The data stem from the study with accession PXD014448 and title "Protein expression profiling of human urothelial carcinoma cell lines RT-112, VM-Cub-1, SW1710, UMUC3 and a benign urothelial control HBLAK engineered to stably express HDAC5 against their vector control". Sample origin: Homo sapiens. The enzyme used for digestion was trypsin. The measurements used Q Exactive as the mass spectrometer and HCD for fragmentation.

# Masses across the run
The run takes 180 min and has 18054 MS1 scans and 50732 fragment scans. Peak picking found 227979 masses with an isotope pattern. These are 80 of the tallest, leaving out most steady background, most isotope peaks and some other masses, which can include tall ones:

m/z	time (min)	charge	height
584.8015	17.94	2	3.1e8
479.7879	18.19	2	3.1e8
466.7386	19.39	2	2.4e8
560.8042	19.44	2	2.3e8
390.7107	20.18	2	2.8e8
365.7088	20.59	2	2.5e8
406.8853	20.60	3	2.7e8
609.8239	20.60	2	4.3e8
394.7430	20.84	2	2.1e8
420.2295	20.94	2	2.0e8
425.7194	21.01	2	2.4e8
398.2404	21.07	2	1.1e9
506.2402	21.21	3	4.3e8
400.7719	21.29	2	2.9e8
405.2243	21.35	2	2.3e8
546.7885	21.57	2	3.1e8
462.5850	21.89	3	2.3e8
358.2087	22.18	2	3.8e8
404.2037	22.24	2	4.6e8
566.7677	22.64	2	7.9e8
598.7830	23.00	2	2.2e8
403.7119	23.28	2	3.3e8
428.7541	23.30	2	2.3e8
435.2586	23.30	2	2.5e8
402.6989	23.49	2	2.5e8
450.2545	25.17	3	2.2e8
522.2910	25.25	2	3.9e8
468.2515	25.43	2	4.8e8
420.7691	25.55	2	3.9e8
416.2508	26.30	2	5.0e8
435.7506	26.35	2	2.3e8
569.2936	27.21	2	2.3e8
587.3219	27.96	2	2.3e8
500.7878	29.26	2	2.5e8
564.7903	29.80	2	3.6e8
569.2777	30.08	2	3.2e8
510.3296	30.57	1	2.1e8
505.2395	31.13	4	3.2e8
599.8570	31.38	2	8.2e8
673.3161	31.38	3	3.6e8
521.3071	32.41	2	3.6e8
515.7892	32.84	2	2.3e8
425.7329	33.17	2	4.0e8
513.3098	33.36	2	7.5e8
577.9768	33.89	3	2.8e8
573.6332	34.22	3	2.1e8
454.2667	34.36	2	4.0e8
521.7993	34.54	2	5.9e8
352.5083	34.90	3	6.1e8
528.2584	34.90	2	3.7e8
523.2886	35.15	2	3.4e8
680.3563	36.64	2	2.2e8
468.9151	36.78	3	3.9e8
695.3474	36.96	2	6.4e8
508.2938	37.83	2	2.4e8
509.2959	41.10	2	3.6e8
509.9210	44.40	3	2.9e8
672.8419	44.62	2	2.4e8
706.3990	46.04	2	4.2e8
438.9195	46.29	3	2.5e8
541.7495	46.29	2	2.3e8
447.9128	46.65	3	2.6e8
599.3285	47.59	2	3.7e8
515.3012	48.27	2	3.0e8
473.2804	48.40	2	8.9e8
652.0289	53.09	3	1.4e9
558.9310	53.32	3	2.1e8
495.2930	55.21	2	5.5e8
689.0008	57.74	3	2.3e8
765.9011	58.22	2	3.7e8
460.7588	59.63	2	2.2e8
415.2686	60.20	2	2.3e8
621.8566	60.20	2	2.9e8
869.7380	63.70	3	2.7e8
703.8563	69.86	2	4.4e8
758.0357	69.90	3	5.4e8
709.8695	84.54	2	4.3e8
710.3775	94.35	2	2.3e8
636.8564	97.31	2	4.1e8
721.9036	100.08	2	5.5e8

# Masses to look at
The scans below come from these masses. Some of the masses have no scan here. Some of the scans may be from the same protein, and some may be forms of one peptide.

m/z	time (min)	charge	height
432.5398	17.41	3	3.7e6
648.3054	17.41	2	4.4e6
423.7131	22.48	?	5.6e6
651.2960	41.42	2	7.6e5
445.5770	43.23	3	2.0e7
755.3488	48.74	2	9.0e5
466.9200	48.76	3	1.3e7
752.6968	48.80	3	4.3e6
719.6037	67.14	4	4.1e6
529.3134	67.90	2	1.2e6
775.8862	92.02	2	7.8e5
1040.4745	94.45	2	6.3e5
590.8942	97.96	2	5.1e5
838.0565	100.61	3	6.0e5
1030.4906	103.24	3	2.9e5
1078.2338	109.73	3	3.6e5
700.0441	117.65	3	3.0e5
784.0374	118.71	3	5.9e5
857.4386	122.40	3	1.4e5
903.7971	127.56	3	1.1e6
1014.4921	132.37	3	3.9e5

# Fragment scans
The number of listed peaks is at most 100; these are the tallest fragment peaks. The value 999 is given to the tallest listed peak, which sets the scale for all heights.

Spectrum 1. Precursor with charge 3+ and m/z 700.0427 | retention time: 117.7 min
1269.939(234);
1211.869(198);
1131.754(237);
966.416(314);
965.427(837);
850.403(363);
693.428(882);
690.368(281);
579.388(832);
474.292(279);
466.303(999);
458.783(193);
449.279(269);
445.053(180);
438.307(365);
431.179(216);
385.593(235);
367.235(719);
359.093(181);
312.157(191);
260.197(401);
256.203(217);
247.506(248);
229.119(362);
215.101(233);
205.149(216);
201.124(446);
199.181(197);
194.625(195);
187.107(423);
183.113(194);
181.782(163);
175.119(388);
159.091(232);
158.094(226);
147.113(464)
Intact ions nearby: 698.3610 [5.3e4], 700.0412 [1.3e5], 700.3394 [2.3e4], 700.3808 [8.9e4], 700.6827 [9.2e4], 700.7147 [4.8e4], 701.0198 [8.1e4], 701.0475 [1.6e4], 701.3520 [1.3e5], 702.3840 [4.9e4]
Match: [+57.0215]-LPVVIGGLLDVDC[+57.0215]SEDVIK
Posterior probability: 75%
Could also be: nothing close
Annotated peaks:
m/z 147.113: y1
m/z 187.107: internal-DV-CO
m/z 201.124: internal-LD-CO
m/z 215.101: internal-DV
m/z 229.119: internal-LD
m/z 260.197: y2
m/z 367.235: b3
m/z 431.179: internal-SEDV
m/z 438.307: a4
m/z 466.303: b4
m/z 474.292: y4
m/z 579.388: b5
m/z 690.368: y6
m/z 693.428: b7
m/z 850.403: y7
m/z 965.427: y8

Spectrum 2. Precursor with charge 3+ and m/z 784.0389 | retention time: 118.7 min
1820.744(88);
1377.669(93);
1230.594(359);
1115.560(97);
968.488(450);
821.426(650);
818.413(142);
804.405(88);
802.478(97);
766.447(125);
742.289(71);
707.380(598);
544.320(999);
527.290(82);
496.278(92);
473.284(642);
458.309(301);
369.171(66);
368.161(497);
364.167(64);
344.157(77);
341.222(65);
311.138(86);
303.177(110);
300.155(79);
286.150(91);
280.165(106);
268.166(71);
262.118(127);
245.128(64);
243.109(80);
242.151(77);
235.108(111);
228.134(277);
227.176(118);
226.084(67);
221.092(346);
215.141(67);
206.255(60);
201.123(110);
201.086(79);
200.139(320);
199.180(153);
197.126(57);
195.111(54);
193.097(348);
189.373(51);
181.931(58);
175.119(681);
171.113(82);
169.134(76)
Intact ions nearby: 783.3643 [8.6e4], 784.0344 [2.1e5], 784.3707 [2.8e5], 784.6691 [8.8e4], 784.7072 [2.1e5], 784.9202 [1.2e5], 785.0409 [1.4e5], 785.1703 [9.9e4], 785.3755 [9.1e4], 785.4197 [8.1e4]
Match: GYFVQNTYFDFFNYAGLQR
Posterior probability: 99%
Could also be: nothing close
Annotated peaks:
m/z 171.113: internal-GL
m/z 175.119: y1
m/z 193.097: a2
m/z 200.139: internal-VQ-CO
m/z 221.092: b2
m/z 228.134: internal-VQ
m/z 235.108: internal-YA
m/z 242.151: internal-LQ
m/z 243.109: internal-QN
m/z 262.118: internal-FN
m/z 286.150: y2-NH3
m/z 303.177: y2
m/z 311.138: internal-YF
m/z 344.157: internal-QNT
m/z 368.161: b3
m/z 473.284: y4
m/z 527.290: y5-NH3
m/z 544.320: y5
m/z 707.380: y6
m/z 804.405: y7-NH3
m/z 821.426: y7
m/z 968.488: y8
m/z 1115.560: y9
m/z 1230.594: y10
m/z 1377.669: y11

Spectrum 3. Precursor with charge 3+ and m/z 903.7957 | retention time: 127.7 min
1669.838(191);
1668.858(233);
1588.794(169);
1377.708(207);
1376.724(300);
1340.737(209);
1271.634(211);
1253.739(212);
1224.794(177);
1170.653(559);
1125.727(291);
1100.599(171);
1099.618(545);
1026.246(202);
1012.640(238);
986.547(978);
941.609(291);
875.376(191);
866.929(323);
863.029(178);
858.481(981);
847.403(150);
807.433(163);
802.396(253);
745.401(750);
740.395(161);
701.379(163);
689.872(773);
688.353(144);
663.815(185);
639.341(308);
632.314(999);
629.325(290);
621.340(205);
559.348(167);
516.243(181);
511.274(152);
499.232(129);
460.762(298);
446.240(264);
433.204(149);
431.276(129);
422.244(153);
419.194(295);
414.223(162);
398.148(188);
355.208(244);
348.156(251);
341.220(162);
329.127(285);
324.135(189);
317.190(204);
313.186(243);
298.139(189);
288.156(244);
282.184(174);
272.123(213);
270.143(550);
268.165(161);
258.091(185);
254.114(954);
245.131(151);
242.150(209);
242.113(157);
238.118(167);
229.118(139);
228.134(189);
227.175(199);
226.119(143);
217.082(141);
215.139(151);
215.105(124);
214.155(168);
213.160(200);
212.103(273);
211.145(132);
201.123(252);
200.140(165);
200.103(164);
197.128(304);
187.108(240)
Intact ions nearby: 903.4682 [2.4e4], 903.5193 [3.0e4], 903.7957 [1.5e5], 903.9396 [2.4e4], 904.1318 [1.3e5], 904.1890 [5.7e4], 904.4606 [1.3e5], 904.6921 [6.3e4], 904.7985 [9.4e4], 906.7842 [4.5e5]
Match: SVTYTLAQLPC[+57.0215]ASM[+15.9949]ALQILWEAAR
Posterior probability: 90%
Could also be: nothing close
Annotated peaks:
m/z 187.108: b2
m/z 215.105: y4-NH3++
m/z 254.114: internal-EAA-H2O
m/z 270.143: b3-H2O
m/z 272.123: internal-EAA
m/z 288.156: b3
m/z 313.186: internal-LAQ
m/z 317.190: y3
m/z 329.127: internal-PC[+57.0215]A
m/z 419.194: internal-SM[+15.9949]AL
m/z 433.204: b4-H2O
m/z 446.240: y4
m/z 499.232: internal-QLPC[+57.0215]
m/z 632.314: y5
m/z 745.401: y6
m/z 858.481: y7
m/z 866.929: y15++
m/z 986.547: y8
m/z 1099.618: y9
m/z 1170.653: y10
m/z 1340.737: y12-CH4SO
m/z 1668.858: y15-CH4SO

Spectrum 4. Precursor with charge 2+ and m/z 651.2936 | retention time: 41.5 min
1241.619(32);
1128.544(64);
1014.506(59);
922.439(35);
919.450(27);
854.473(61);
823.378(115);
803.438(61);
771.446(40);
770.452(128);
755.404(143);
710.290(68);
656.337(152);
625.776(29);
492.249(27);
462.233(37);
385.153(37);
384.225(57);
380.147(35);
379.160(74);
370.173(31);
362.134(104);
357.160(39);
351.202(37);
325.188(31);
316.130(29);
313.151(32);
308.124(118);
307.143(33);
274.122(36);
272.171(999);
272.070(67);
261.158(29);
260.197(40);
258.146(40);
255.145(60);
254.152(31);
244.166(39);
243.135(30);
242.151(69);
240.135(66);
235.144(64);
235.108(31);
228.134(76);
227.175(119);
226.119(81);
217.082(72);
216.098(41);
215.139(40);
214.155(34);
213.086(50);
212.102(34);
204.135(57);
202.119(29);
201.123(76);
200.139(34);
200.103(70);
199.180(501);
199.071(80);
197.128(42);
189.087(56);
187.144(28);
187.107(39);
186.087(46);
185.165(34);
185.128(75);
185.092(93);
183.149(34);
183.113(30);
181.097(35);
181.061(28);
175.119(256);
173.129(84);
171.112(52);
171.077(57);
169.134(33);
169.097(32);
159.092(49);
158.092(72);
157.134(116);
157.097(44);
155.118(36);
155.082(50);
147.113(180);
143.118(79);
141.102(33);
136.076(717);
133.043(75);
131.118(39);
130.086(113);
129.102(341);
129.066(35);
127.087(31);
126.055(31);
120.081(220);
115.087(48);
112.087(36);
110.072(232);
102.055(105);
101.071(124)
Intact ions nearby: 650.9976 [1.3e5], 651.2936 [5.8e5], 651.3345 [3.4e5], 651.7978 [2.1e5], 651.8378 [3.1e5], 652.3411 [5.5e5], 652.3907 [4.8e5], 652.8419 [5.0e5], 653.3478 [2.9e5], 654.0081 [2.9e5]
Match: ESYVLC[+57.0215]YDPR
Posterior probability: 99%
Could also be: nothing close
Annotated peaks:
m/z 102.055: a1
m/z 112.087: imm(R-NH3)
m/z 133.043: imm(C(cam))
m/z 136.076: imm(Y)
m/z 158.092: y1-NH3
m/z 175.119: y1
m/z 189.087: a2
m/z 199.071: b2-H2O
m/z 217.082: b2
m/z 255.145: y2-NH3
m/z 272.171: y2
m/z 362.134: b3-H2O
m/z 370.173: y3-NH3
m/z 380.147: b3
m/z 710.290: y5
m/z 823.378: y6
m/z 922.439: y7

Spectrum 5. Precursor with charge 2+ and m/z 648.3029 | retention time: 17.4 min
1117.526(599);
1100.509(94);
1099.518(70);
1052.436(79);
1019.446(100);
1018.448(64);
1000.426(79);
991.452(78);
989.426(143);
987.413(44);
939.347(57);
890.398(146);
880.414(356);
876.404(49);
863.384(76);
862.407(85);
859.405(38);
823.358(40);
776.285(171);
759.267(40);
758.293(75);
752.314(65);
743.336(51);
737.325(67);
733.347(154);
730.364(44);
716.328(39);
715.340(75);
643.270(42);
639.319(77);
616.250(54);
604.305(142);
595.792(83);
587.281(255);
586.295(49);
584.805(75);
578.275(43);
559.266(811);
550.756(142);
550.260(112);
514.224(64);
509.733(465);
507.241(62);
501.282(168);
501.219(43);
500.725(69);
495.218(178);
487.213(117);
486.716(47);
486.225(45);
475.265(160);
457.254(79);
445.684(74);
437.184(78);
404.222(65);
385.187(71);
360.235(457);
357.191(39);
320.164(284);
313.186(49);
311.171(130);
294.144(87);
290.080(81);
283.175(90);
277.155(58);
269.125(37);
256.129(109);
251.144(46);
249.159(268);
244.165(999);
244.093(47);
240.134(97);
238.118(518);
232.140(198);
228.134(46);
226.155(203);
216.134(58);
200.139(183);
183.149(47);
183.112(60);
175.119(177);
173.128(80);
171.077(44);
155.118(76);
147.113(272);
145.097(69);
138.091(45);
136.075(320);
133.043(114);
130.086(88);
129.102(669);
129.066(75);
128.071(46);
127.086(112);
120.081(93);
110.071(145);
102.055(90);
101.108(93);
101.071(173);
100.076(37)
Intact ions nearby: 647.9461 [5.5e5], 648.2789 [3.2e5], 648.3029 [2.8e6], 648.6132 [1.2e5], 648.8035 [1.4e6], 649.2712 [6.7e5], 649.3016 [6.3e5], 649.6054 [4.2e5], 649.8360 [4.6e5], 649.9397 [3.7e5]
Match: LYC[+57.0215]EKENDPK
Posterior probability: 99%
Could also be: nothing close
Annotated peaks:
m/z 101.108: imm(K)
m/z 102.055: imm(E)
m/z 129.102: y1-H2O
m/z 130.086: y1-NH3
m/z 133.043: imm(C(cam))
m/z 136.075: imm(Y)
m/z 147.113: y1
m/z 226.155: y2-H2O
m/z 244.165: y2
m/z 249.159: a2
m/z 277.155: b2
m/z 437.184: b3
m/z 501.219: y8-H2O++
m/z 730.364: y6
m/z 823.358: b6
m/z 859.405: y7
m/z 1019.446: y8
m/z 1052.436: b8

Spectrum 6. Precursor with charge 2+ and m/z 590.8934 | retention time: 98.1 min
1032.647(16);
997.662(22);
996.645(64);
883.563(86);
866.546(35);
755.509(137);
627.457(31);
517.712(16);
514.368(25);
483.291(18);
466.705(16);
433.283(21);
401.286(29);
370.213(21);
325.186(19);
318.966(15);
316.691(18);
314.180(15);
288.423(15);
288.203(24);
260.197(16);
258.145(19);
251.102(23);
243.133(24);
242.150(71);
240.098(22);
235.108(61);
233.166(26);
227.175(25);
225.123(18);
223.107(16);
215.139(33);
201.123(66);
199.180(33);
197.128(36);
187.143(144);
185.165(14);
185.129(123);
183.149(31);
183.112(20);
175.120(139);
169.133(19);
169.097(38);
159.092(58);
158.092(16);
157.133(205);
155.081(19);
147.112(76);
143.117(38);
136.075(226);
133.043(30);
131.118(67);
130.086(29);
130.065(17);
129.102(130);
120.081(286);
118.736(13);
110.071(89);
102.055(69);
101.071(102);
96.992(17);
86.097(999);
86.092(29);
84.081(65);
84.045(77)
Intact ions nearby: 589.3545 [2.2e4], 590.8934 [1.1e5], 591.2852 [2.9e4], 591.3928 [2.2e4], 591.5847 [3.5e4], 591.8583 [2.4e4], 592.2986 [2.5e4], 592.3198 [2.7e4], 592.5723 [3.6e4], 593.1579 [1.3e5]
Match: AILQQILLLR
Posterior probability: 99%
Could also be: nothing close
Annotated peaks:
m/z 84.045: imm(Q-NH3)
m/z 86.097: imm(L/I)
m/z 101.071: imm(Q)
m/z 157.133: a2
m/z 158.092: y1-NH3
m/z 175.120: y1
m/z 185.129: b2
m/z 199.180: internal-IL-CO
m/z 227.175: internal-IL
m/z 242.150: internal-LQ
m/z 288.203: y2
m/z 401.286: y3
m/z 483.291: internal-ILQQ
m/z 514.368: y4
m/z 627.457: y5
m/z 755.509: y6
m/z 866.546: y7-NH3
m/z 883.563: y7
m/z 996.645: y8

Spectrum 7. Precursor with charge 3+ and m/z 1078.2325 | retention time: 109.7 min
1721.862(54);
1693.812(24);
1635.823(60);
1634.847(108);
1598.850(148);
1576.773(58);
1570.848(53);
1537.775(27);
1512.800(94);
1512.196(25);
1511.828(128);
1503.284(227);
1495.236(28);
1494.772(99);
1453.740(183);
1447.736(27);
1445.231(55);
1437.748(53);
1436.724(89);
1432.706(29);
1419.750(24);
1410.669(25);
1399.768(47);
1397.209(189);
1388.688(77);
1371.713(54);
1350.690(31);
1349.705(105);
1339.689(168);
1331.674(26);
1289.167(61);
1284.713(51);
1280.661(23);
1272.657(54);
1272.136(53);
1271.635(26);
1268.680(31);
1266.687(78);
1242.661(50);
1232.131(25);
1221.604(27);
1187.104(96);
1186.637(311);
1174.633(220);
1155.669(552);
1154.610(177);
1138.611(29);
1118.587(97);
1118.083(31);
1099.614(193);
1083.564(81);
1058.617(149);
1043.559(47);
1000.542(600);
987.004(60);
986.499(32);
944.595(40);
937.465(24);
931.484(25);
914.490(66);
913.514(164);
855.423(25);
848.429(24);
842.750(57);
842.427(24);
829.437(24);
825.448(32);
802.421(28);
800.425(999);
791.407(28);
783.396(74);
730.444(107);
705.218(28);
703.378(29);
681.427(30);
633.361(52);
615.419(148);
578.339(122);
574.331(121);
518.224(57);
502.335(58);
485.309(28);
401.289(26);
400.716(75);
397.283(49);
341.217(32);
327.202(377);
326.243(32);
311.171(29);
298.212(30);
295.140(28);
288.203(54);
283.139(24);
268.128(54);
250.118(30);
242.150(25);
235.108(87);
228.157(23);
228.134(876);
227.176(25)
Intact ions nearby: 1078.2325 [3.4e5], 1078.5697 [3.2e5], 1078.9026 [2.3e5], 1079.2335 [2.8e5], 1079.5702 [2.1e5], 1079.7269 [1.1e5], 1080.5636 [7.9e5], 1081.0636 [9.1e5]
Match: VQVLDTNDLRPLFSPTSYSVSLPENTAIR
Posterior probability: 99%
Could also be: nothing close
Annotated peaks:
m/z 228.134: b2
m/z 235.108: internal-FS
m/z 288.203: y2
m/z 327.202: b3
m/z 341.217: internal-QVL
m/z 400.716: y7++
m/z 574.331: y5
m/z 703.378: y6
m/z 783.396: y7-NH3
m/z 791.407: b14-NH3++
m/z 800.425: y7
m/z 913.514: y8
m/z 1000.542: y9
m/z 1099.614: y10
m/z 1118.083: y20++
m/z 1154.610: b10
m/z 1174.633: y21++
m/z 1186.637: y11
m/z 1232.131: y22++
m/z 1280.661: y23-NH3++
m/z 1289.167: y23++
m/z 1331.674: y12-H2O
m/z 1339.689: y24++
m/z 1349.705: y12
m/z 1388.688: y25-NH3++
m/z 1397.209: y25++
m/z 1436.724: y13
m/z 1437.748: b26++
m/z 1445.231: y26-NH3++
m/z 1453.740: y26++
m/z 1494.772: b13-NH3
m/z 1503.284: y27++
m/z 1511.828: b13
m/z 1537.775: y14
m/z 1570.848: a14
m/z 1598.850: b14
m/z 1634.847: y15
m/z 1721.862: y16

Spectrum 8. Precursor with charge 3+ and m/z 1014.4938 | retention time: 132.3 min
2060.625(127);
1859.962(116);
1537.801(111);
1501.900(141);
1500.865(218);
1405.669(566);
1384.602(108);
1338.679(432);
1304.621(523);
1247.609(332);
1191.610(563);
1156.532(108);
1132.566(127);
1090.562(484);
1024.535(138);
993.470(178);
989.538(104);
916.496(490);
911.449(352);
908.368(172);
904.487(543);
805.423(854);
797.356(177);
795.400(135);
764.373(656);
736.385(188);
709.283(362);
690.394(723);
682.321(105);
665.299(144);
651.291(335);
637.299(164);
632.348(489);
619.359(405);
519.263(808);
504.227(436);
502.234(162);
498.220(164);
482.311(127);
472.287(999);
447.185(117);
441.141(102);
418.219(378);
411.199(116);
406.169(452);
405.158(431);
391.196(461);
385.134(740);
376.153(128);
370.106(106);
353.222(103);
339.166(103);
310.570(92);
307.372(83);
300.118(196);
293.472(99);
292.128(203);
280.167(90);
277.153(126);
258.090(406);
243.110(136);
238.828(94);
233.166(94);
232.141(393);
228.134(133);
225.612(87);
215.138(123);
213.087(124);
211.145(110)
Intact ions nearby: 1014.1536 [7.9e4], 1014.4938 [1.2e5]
Match: FIPC[+57.0215]FVFLPDGDILTGDSEGNILTWGR selected as M+2
Posterior probability: 90%
Could also be: nothing close
Annotated peaks:
m/z 232.141: y2
m/z 233.166: a2
m/z 385.134: internal-PDGD
m/z 405.158: internal-PC[+57.0215]F
m/z 418.219: y3
m/z 498.220: internal-PDGDI
m/z 502.234: y4-NH3
m/z 504.227: internal-PC[+57.0215]FV
m/z 519.263: y4
m/z 632.348: y5
m/z 651.291: internal-PC[+57.0215]FVF
m/z 665.299: b5
m/z 736.385: a6
m/z 764.373: b6
m/z 911.449: b7
m/z 916.496: y8
m/z 1024.535: b8
m/z 1132.566: y10
m/z 1247.609: y11
m/z 1304.621: y12
m/z 1405.669: y13
Probably mixed in: YQNLYIPSDFFDAQFTWVDAFPLSR [z=3] - b2 292.128, b3 406.169, y4 472.287, y5 619.359, b5 682.321, y6 690.394, b6 795.400, y7 805.423, y8 904.487, y9 1090.562, y10 1191.610, y11 1338.679

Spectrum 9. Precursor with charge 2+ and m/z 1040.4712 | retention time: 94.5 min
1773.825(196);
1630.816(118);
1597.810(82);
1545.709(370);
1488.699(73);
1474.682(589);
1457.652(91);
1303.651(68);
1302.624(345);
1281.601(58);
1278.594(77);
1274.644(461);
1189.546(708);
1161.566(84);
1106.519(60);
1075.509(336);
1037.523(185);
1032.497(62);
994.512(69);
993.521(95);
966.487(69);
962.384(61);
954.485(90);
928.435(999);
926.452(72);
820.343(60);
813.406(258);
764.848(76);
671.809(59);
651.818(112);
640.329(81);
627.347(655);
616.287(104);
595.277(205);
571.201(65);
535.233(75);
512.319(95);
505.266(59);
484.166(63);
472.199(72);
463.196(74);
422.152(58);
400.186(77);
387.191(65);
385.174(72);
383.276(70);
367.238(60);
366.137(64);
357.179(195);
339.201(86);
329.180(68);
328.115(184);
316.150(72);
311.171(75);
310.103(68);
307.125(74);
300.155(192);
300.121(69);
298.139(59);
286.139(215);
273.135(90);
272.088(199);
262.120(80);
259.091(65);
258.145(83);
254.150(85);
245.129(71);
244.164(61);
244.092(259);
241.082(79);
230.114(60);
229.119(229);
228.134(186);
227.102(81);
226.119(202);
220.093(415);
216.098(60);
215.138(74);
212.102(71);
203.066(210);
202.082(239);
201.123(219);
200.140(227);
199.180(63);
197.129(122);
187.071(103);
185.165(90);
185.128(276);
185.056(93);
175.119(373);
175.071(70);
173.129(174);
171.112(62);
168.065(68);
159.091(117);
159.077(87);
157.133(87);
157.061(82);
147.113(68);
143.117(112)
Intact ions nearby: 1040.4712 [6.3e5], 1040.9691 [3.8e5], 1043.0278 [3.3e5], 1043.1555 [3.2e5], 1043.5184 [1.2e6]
Match: RLLEDGEDFNLGDALDSSN
Posterior probability: 99%
Could also be: nothing close
Annotated peaks:
m/z 143.117: internal-LG-CO
m/z 157.061: internal-SS-H2O
m/z 157.133: internal-AL-CO
m/z 159.077: internal-GE-CO
m/z 171.112: internal-LG
m/z 175.071: internal-SS
m/z 185.128: internal-AL
m/z 187.071: internal-GE
m/z 200.140: internal-NL-CO
m/z 201.123: internal-LD-CO
m/z 202.082: y2-H2O
m/z 203.066: y2-NH3
m/z 220.093: y2
m/z 228.134: internal-NL
m/z 229.119: internal-LD
m/z 244.092: internal-GDA
m/z 262.120: internal-FN
m/z 286.139: internal-LGD
m/z 298.139: internal-LDS-H2O
m/z 300.155: internal-DAL
m/z 307.125: y3
m/z 316.150: internal-LDS
m/z 357.179: internal-LGDA
m/z 383.276: b3
m/z 422.152: y4
m/z 512.319: b4
m/z 535.233: y5
m/z 595.277: b10++
m/z 627.347: b5
m/z 651.818: b11++
m/z 764.848: b14-NH3++
m/z 813.406: b7
m/z 928.435: b8
m/z 1075.509: b9
m/z 1189.546: b10
m/z 1274.644: a11
m/z 1302.624: b11
m/z 1457.652: b13-NH3
m/z 1474.682: b13
m/z 1545.709: b14
m/z 1773.825: b16

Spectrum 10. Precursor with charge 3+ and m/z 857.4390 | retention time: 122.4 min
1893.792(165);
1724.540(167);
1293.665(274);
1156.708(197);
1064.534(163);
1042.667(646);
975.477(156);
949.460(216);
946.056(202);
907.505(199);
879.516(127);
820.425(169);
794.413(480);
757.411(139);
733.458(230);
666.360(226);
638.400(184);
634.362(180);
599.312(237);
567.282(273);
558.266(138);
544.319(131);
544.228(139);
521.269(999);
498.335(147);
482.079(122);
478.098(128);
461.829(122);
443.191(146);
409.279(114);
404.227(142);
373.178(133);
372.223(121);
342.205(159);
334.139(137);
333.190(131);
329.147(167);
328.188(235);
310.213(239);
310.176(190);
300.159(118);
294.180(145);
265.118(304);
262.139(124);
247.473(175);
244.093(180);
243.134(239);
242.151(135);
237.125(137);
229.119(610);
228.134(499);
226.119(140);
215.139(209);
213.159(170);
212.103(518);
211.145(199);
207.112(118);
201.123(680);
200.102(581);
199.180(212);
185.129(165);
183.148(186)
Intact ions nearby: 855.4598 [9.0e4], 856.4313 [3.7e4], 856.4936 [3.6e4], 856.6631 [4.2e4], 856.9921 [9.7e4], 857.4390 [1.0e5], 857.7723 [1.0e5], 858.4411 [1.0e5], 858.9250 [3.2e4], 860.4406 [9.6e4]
Match: EYGATVSEDILVGTEVLQVYAASR
Posterior probability: 90%
Could also be: nothing close
Annotated peaks:
m/z 265.118: a2
m/z 333.190: y3
m/z 404.227: y4
m/z 666.360: y6
m/z 794.413: y7
m/z 907.505: y8

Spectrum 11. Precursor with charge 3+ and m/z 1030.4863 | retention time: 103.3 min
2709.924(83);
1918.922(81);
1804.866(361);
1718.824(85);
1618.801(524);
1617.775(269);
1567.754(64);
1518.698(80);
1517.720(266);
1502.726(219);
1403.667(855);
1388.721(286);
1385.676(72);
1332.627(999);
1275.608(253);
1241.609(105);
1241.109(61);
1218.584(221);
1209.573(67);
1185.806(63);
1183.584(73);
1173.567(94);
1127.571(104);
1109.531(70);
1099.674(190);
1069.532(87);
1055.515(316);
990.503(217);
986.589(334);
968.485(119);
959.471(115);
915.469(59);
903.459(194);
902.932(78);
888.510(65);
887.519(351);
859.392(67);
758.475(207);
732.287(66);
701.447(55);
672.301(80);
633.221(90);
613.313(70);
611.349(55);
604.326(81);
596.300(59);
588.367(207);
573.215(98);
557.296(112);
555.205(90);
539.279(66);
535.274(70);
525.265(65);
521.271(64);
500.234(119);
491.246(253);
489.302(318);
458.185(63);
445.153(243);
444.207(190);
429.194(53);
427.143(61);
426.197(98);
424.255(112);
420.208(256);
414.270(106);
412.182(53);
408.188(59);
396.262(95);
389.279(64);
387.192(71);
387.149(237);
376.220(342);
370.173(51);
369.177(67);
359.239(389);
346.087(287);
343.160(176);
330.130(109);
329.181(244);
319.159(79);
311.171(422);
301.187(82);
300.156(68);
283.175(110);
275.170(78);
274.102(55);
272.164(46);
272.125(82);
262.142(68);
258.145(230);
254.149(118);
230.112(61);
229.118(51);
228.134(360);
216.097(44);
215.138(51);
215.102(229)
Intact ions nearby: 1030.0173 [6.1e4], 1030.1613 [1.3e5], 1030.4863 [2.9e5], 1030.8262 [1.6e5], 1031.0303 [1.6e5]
Match: GAVDDDVAEADIISTVEFNHSGELLATGDK selected as M+1
Posterior probability: 35%
Could also be: nothing close
Annotated peaks:
m/z 228.134: b3
m/z 262.142: y2
m/z 319.159: y3
m/z 343.160: b4
m/z 420.208: y4
m/z 458.185: b5
m/z 491.246: y5
m/z 555.205: b6-H2O
m/z 573.215: b6
m/z 604.326: y6
m/z 902.932: y17++
m/z 959.471: y18++
m/z 990.503: y10
m/z 1127.571: y11
m/z 1173.567: y22++
m/z 1241.609: y12
m/z 1385.676: b27++
m/z 1517.720: y14
m/z 1804.866: y17

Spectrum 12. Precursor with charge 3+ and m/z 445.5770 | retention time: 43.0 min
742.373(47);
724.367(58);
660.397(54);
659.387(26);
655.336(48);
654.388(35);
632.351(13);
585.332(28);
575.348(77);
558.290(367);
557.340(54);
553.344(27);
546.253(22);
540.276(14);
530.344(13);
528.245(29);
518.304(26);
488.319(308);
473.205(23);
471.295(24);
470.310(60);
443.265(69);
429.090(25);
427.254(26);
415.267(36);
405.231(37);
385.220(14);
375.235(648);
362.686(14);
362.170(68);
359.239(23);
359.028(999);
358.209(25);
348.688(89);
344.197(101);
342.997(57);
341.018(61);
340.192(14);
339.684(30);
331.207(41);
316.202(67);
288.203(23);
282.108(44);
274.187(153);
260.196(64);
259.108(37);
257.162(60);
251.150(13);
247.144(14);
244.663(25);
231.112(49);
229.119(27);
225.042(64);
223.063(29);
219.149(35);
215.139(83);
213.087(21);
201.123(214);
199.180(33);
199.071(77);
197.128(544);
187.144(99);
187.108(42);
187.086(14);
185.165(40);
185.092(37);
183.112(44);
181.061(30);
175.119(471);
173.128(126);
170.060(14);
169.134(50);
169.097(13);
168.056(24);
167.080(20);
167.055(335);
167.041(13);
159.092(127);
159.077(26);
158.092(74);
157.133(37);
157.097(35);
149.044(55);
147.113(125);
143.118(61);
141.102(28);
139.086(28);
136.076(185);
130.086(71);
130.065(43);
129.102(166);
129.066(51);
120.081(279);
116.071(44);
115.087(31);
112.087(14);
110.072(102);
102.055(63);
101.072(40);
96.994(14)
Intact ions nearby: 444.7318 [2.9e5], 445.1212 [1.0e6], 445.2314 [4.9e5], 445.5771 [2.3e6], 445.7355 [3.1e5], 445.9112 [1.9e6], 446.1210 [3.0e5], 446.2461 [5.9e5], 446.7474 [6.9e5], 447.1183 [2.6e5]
Match: SLTESLESILSR
Posterior probability: 85%
Could also be: nothing close
Annotated peaks:
m/z 102.055: imm(E)
m/z 112.087: imm(R-NH3)
m/z 158.092: y1-NH3
m/z 173.128: a2
m/z 175.119: y1
m/z 183.112: b2-H2O
m/z 201.123: b2
m/z 244.663: y4++
m/z 358.209: y3-NH3
m/z 375.235: y3
m/z 470.310: y4-H2O
m/z 471.295: y4-NH3
m/z 488.319: y4
m/z 557.340: y5-H2O
m/z 575.348: y5

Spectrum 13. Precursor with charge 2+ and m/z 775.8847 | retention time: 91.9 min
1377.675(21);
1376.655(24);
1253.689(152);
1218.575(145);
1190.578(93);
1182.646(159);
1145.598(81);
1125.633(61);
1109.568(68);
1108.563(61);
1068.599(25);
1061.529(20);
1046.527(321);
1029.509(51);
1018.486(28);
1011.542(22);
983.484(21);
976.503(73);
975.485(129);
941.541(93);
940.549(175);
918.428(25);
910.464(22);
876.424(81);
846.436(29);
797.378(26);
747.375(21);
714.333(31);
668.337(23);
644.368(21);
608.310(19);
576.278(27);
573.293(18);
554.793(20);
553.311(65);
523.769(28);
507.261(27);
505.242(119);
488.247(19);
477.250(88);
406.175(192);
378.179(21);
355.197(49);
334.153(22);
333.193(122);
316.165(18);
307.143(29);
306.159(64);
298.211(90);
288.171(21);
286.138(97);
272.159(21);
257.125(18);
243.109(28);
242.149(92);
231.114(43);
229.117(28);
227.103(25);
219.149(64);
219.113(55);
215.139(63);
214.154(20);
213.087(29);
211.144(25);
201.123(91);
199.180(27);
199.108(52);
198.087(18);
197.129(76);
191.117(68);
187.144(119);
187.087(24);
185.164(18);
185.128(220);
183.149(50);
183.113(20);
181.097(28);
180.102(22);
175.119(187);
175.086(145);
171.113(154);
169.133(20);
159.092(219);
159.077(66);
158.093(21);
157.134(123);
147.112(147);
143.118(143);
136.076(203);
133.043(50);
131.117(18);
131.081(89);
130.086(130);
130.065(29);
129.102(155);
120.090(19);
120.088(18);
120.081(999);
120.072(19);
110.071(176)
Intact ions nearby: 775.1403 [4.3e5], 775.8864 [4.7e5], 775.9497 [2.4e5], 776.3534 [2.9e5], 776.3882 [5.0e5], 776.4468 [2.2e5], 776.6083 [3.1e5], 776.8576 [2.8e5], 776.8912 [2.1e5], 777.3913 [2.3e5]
Match: [-17.0265]-QFFVAVEREEWK
Posterior probability: 99%
Could also be: nothing close
Annotated peaks:
m/z 120.081: imm(F)
m/z 129.102: y1-H2O
m/z 130.086: y1-NH3
m/z 147.112: y1
m/z 159.092: imm(W)
m/z 231.114: a2
m/z 316.165: y2-NH3
m/z 333.193: y2
m/z 378.179: a3
m/z 406.175: b3
m/z 477.250: a4
m/z 488.247: y7++
m/z 505.242: b4
m/z 523.769: y8++
m/z 573.293: y9++
m/z 576.278: b5
m/z 747.375: y5
m/z 876.424: y6
m/z 975.485: y7
m/z 1029.509: y8-NH3
m/z 1046.527: y8
m/z 1145.598: y9
m/z 1190.578: a10
m/z 1218.575: b10

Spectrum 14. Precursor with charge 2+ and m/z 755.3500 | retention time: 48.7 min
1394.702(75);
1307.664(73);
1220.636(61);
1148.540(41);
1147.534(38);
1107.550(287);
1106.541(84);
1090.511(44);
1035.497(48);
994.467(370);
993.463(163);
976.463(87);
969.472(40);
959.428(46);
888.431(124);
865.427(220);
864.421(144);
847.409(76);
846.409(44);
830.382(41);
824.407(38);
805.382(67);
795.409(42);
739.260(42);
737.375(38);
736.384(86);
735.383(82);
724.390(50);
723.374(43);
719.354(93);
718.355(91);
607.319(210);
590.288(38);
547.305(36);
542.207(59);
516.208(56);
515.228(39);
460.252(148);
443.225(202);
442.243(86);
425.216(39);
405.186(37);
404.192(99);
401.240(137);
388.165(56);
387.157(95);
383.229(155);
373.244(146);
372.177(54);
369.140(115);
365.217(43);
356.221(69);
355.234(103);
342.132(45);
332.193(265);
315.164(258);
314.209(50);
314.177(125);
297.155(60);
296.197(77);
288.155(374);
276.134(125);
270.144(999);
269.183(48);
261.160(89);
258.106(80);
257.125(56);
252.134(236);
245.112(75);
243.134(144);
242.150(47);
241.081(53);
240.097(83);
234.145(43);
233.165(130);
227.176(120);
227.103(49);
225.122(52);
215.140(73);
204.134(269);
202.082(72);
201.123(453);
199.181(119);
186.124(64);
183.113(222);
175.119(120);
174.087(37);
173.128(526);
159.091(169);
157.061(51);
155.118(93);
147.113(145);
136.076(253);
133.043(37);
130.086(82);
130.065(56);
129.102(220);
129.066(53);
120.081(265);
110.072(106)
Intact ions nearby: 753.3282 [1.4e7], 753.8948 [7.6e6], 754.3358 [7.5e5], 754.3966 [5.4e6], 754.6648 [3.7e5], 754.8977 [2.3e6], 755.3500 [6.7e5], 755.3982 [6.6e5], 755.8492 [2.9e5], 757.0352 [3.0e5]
Match: NSLC[+57.0215]FPEDAEISK
Posterior probability: 90%
Could also be: nothing close
Annotated peaks:
m/z 120.081: imm(F)
m/z 129.102: y1-H2O
m/z 130.086: y1-NH3
m/z 133.043: imm(C(cam))
m/z 147.113: y1
m/z 174.087: a2
m/z 202.082: b2
m/z 234.145: y2
m/z 297.155: b3-H2O
m/z 315.164: b3
m/z 547.305: y5
m/z 888.431: y8
m/z 1035.497: y9

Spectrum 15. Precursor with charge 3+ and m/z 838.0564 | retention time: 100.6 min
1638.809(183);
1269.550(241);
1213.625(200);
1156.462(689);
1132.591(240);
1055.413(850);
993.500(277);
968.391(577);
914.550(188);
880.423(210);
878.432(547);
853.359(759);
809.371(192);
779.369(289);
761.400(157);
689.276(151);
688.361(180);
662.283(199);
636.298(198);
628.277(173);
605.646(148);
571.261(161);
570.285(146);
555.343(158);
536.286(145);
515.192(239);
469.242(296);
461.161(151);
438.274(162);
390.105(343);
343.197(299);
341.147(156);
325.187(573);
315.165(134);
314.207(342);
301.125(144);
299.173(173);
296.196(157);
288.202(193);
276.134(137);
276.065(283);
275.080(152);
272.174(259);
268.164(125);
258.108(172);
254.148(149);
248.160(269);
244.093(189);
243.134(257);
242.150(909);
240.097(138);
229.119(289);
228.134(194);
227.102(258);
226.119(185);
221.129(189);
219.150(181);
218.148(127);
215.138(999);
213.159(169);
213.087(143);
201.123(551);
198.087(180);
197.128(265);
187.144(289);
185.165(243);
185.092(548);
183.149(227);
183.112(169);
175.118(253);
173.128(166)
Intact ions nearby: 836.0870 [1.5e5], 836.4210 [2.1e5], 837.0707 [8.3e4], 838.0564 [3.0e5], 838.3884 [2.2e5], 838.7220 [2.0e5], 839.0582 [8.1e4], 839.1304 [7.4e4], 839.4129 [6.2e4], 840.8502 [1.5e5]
Match: LQTLVLWNC[+57.0215]DITSDGC[+57.0215]C[+57.0215]DLTK
Posterior probability: 99%
Could also be: nothing close
Annotated peaks:
m/z 242.150: b2
m/z 248.160: y2
m/z 296.196: internal-TLV-H2O
m/z 314.207: internal-TLV
m/z 325.187: b3-H2O
m/z 343.197: b3
m/z 390.105: internal-NC[+57.0215]D
m/z 438.274: b4-H2O
m/z 461.161: internal-WNC[+57.0215]
m/z 555.343: b5
m/z 636.298: y5
m/z 853.359: y7
m/z 968.391: y8
m/z 1055.413: y9
m/z 1156.462: y10
m/z 1269.550: y11

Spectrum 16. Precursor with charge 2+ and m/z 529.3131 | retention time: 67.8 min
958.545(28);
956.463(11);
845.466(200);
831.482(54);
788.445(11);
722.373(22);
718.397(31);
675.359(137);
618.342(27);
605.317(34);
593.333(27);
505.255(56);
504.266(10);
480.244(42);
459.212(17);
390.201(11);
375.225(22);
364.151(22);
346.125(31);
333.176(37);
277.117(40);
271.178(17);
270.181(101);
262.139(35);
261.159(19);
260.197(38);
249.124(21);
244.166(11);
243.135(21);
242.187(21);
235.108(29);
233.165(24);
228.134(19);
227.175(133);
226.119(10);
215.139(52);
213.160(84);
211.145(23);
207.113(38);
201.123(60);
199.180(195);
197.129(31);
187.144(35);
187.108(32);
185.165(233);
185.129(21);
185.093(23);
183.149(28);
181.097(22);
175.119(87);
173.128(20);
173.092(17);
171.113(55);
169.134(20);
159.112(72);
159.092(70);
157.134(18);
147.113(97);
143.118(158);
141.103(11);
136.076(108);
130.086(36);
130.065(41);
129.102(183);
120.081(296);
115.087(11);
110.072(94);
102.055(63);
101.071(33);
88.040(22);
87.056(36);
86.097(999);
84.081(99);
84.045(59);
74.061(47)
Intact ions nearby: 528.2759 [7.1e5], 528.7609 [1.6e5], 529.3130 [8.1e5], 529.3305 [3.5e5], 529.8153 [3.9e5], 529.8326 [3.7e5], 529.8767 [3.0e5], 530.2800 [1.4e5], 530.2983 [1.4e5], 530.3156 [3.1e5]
Match: VLGLGLGC[+57.0215]LR
Posterior probability: 99%
Could also be: nothing close
Annotated peaks:
m/z 86.097: imm(L/I)
m/z 143.118: internal-LG-CO
m/z 171.113: internal-LG
m/z 175.119: y1
m/z 185.165: a2
m/z 213.160: b2
m/z 228.134: internal-GLG
m/z 242.187: a3
m/z 270.181: b3
m/z 271.178: y2-NH3
m/z 505.255: y4
m/z 618.342: y5
m/z 675.359: y6
m/z 788.445: y7
m/z 845.466: y8
m/z 958.545: y9
Probably mixed in: VSFELFADK [z=2] - y1 147.113, b2 187.108, y2 262.139, y3 333.176, y4 480.244, y5 593.333, y6 722.373

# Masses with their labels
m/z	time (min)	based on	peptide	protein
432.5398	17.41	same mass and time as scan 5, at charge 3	LYC[+57.0215]EKENDPK	IARS2
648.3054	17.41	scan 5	LYC[+57.0215]EKENDPK	IARS2
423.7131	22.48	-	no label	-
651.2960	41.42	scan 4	ESYVLC[+57.0215]YDPR	ENDOG
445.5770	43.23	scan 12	SLTESLESILSR	TBC1D1
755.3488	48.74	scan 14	NSLC[+57.0215]FPEDAEISK	ROCK2
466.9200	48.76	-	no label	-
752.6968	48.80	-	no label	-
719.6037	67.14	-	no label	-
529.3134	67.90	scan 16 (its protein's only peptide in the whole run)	VLGLGLGC[+57.0215]LR	NUDT16L1 (rests on one peptide)
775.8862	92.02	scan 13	[-17.0265]-QFFVAVEREEWK	EIF4A3
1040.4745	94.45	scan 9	RLLEDGEDFNLGDALDSSN	KRT18 (or a close relative)
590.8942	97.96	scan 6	AILQQILLLR	TBC1D1
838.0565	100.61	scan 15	LQTLVLWNC[+57.0215]DITSDGC[+57.0215]C[+57.0215]DLTK	NLRP2
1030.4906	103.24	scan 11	GAVDDDVAEADIISTVEFNHSGELLATGDK selected as M+1 (only a guess)	PPP2R2A, if the peptide is right
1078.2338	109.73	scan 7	VQVLDTNDLRPLFSPTSYSVSLPENTAIR	FAT1
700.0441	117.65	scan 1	[+57.0215]-LPVVIGGLLDVDC[+57.0215]SEDVIK (uncertain)	CLTC, if the peptide is right
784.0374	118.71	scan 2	GYFVQNTYFDFFNYAGLQR	GUSB
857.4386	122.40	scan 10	EYGATVSEDILVGTEVLQVYAASR	FAT1
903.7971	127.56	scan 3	SVTYTLAQLPC[+57.0215]ASM[+15.9949]ALQILWEAAR	PTGES
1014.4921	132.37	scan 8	FIPC[+57.0215]FVFLPDGDILTGDSEGNILTWGR selected as M+2	EML3

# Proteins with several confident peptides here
- Scans 6 and 12: 2 peptides of TBC1 domain family member 1 (TBC1D1, Q86TI0). These scans cover residues 503-514 and 727-736 of its 1168 residues.
- Scans 7 and 10: 2 peptides of Protocadherin Fat 1 (FAT1, Q14517). These scans cover residues 137-165 and 3234-3257 of its 4588 residues.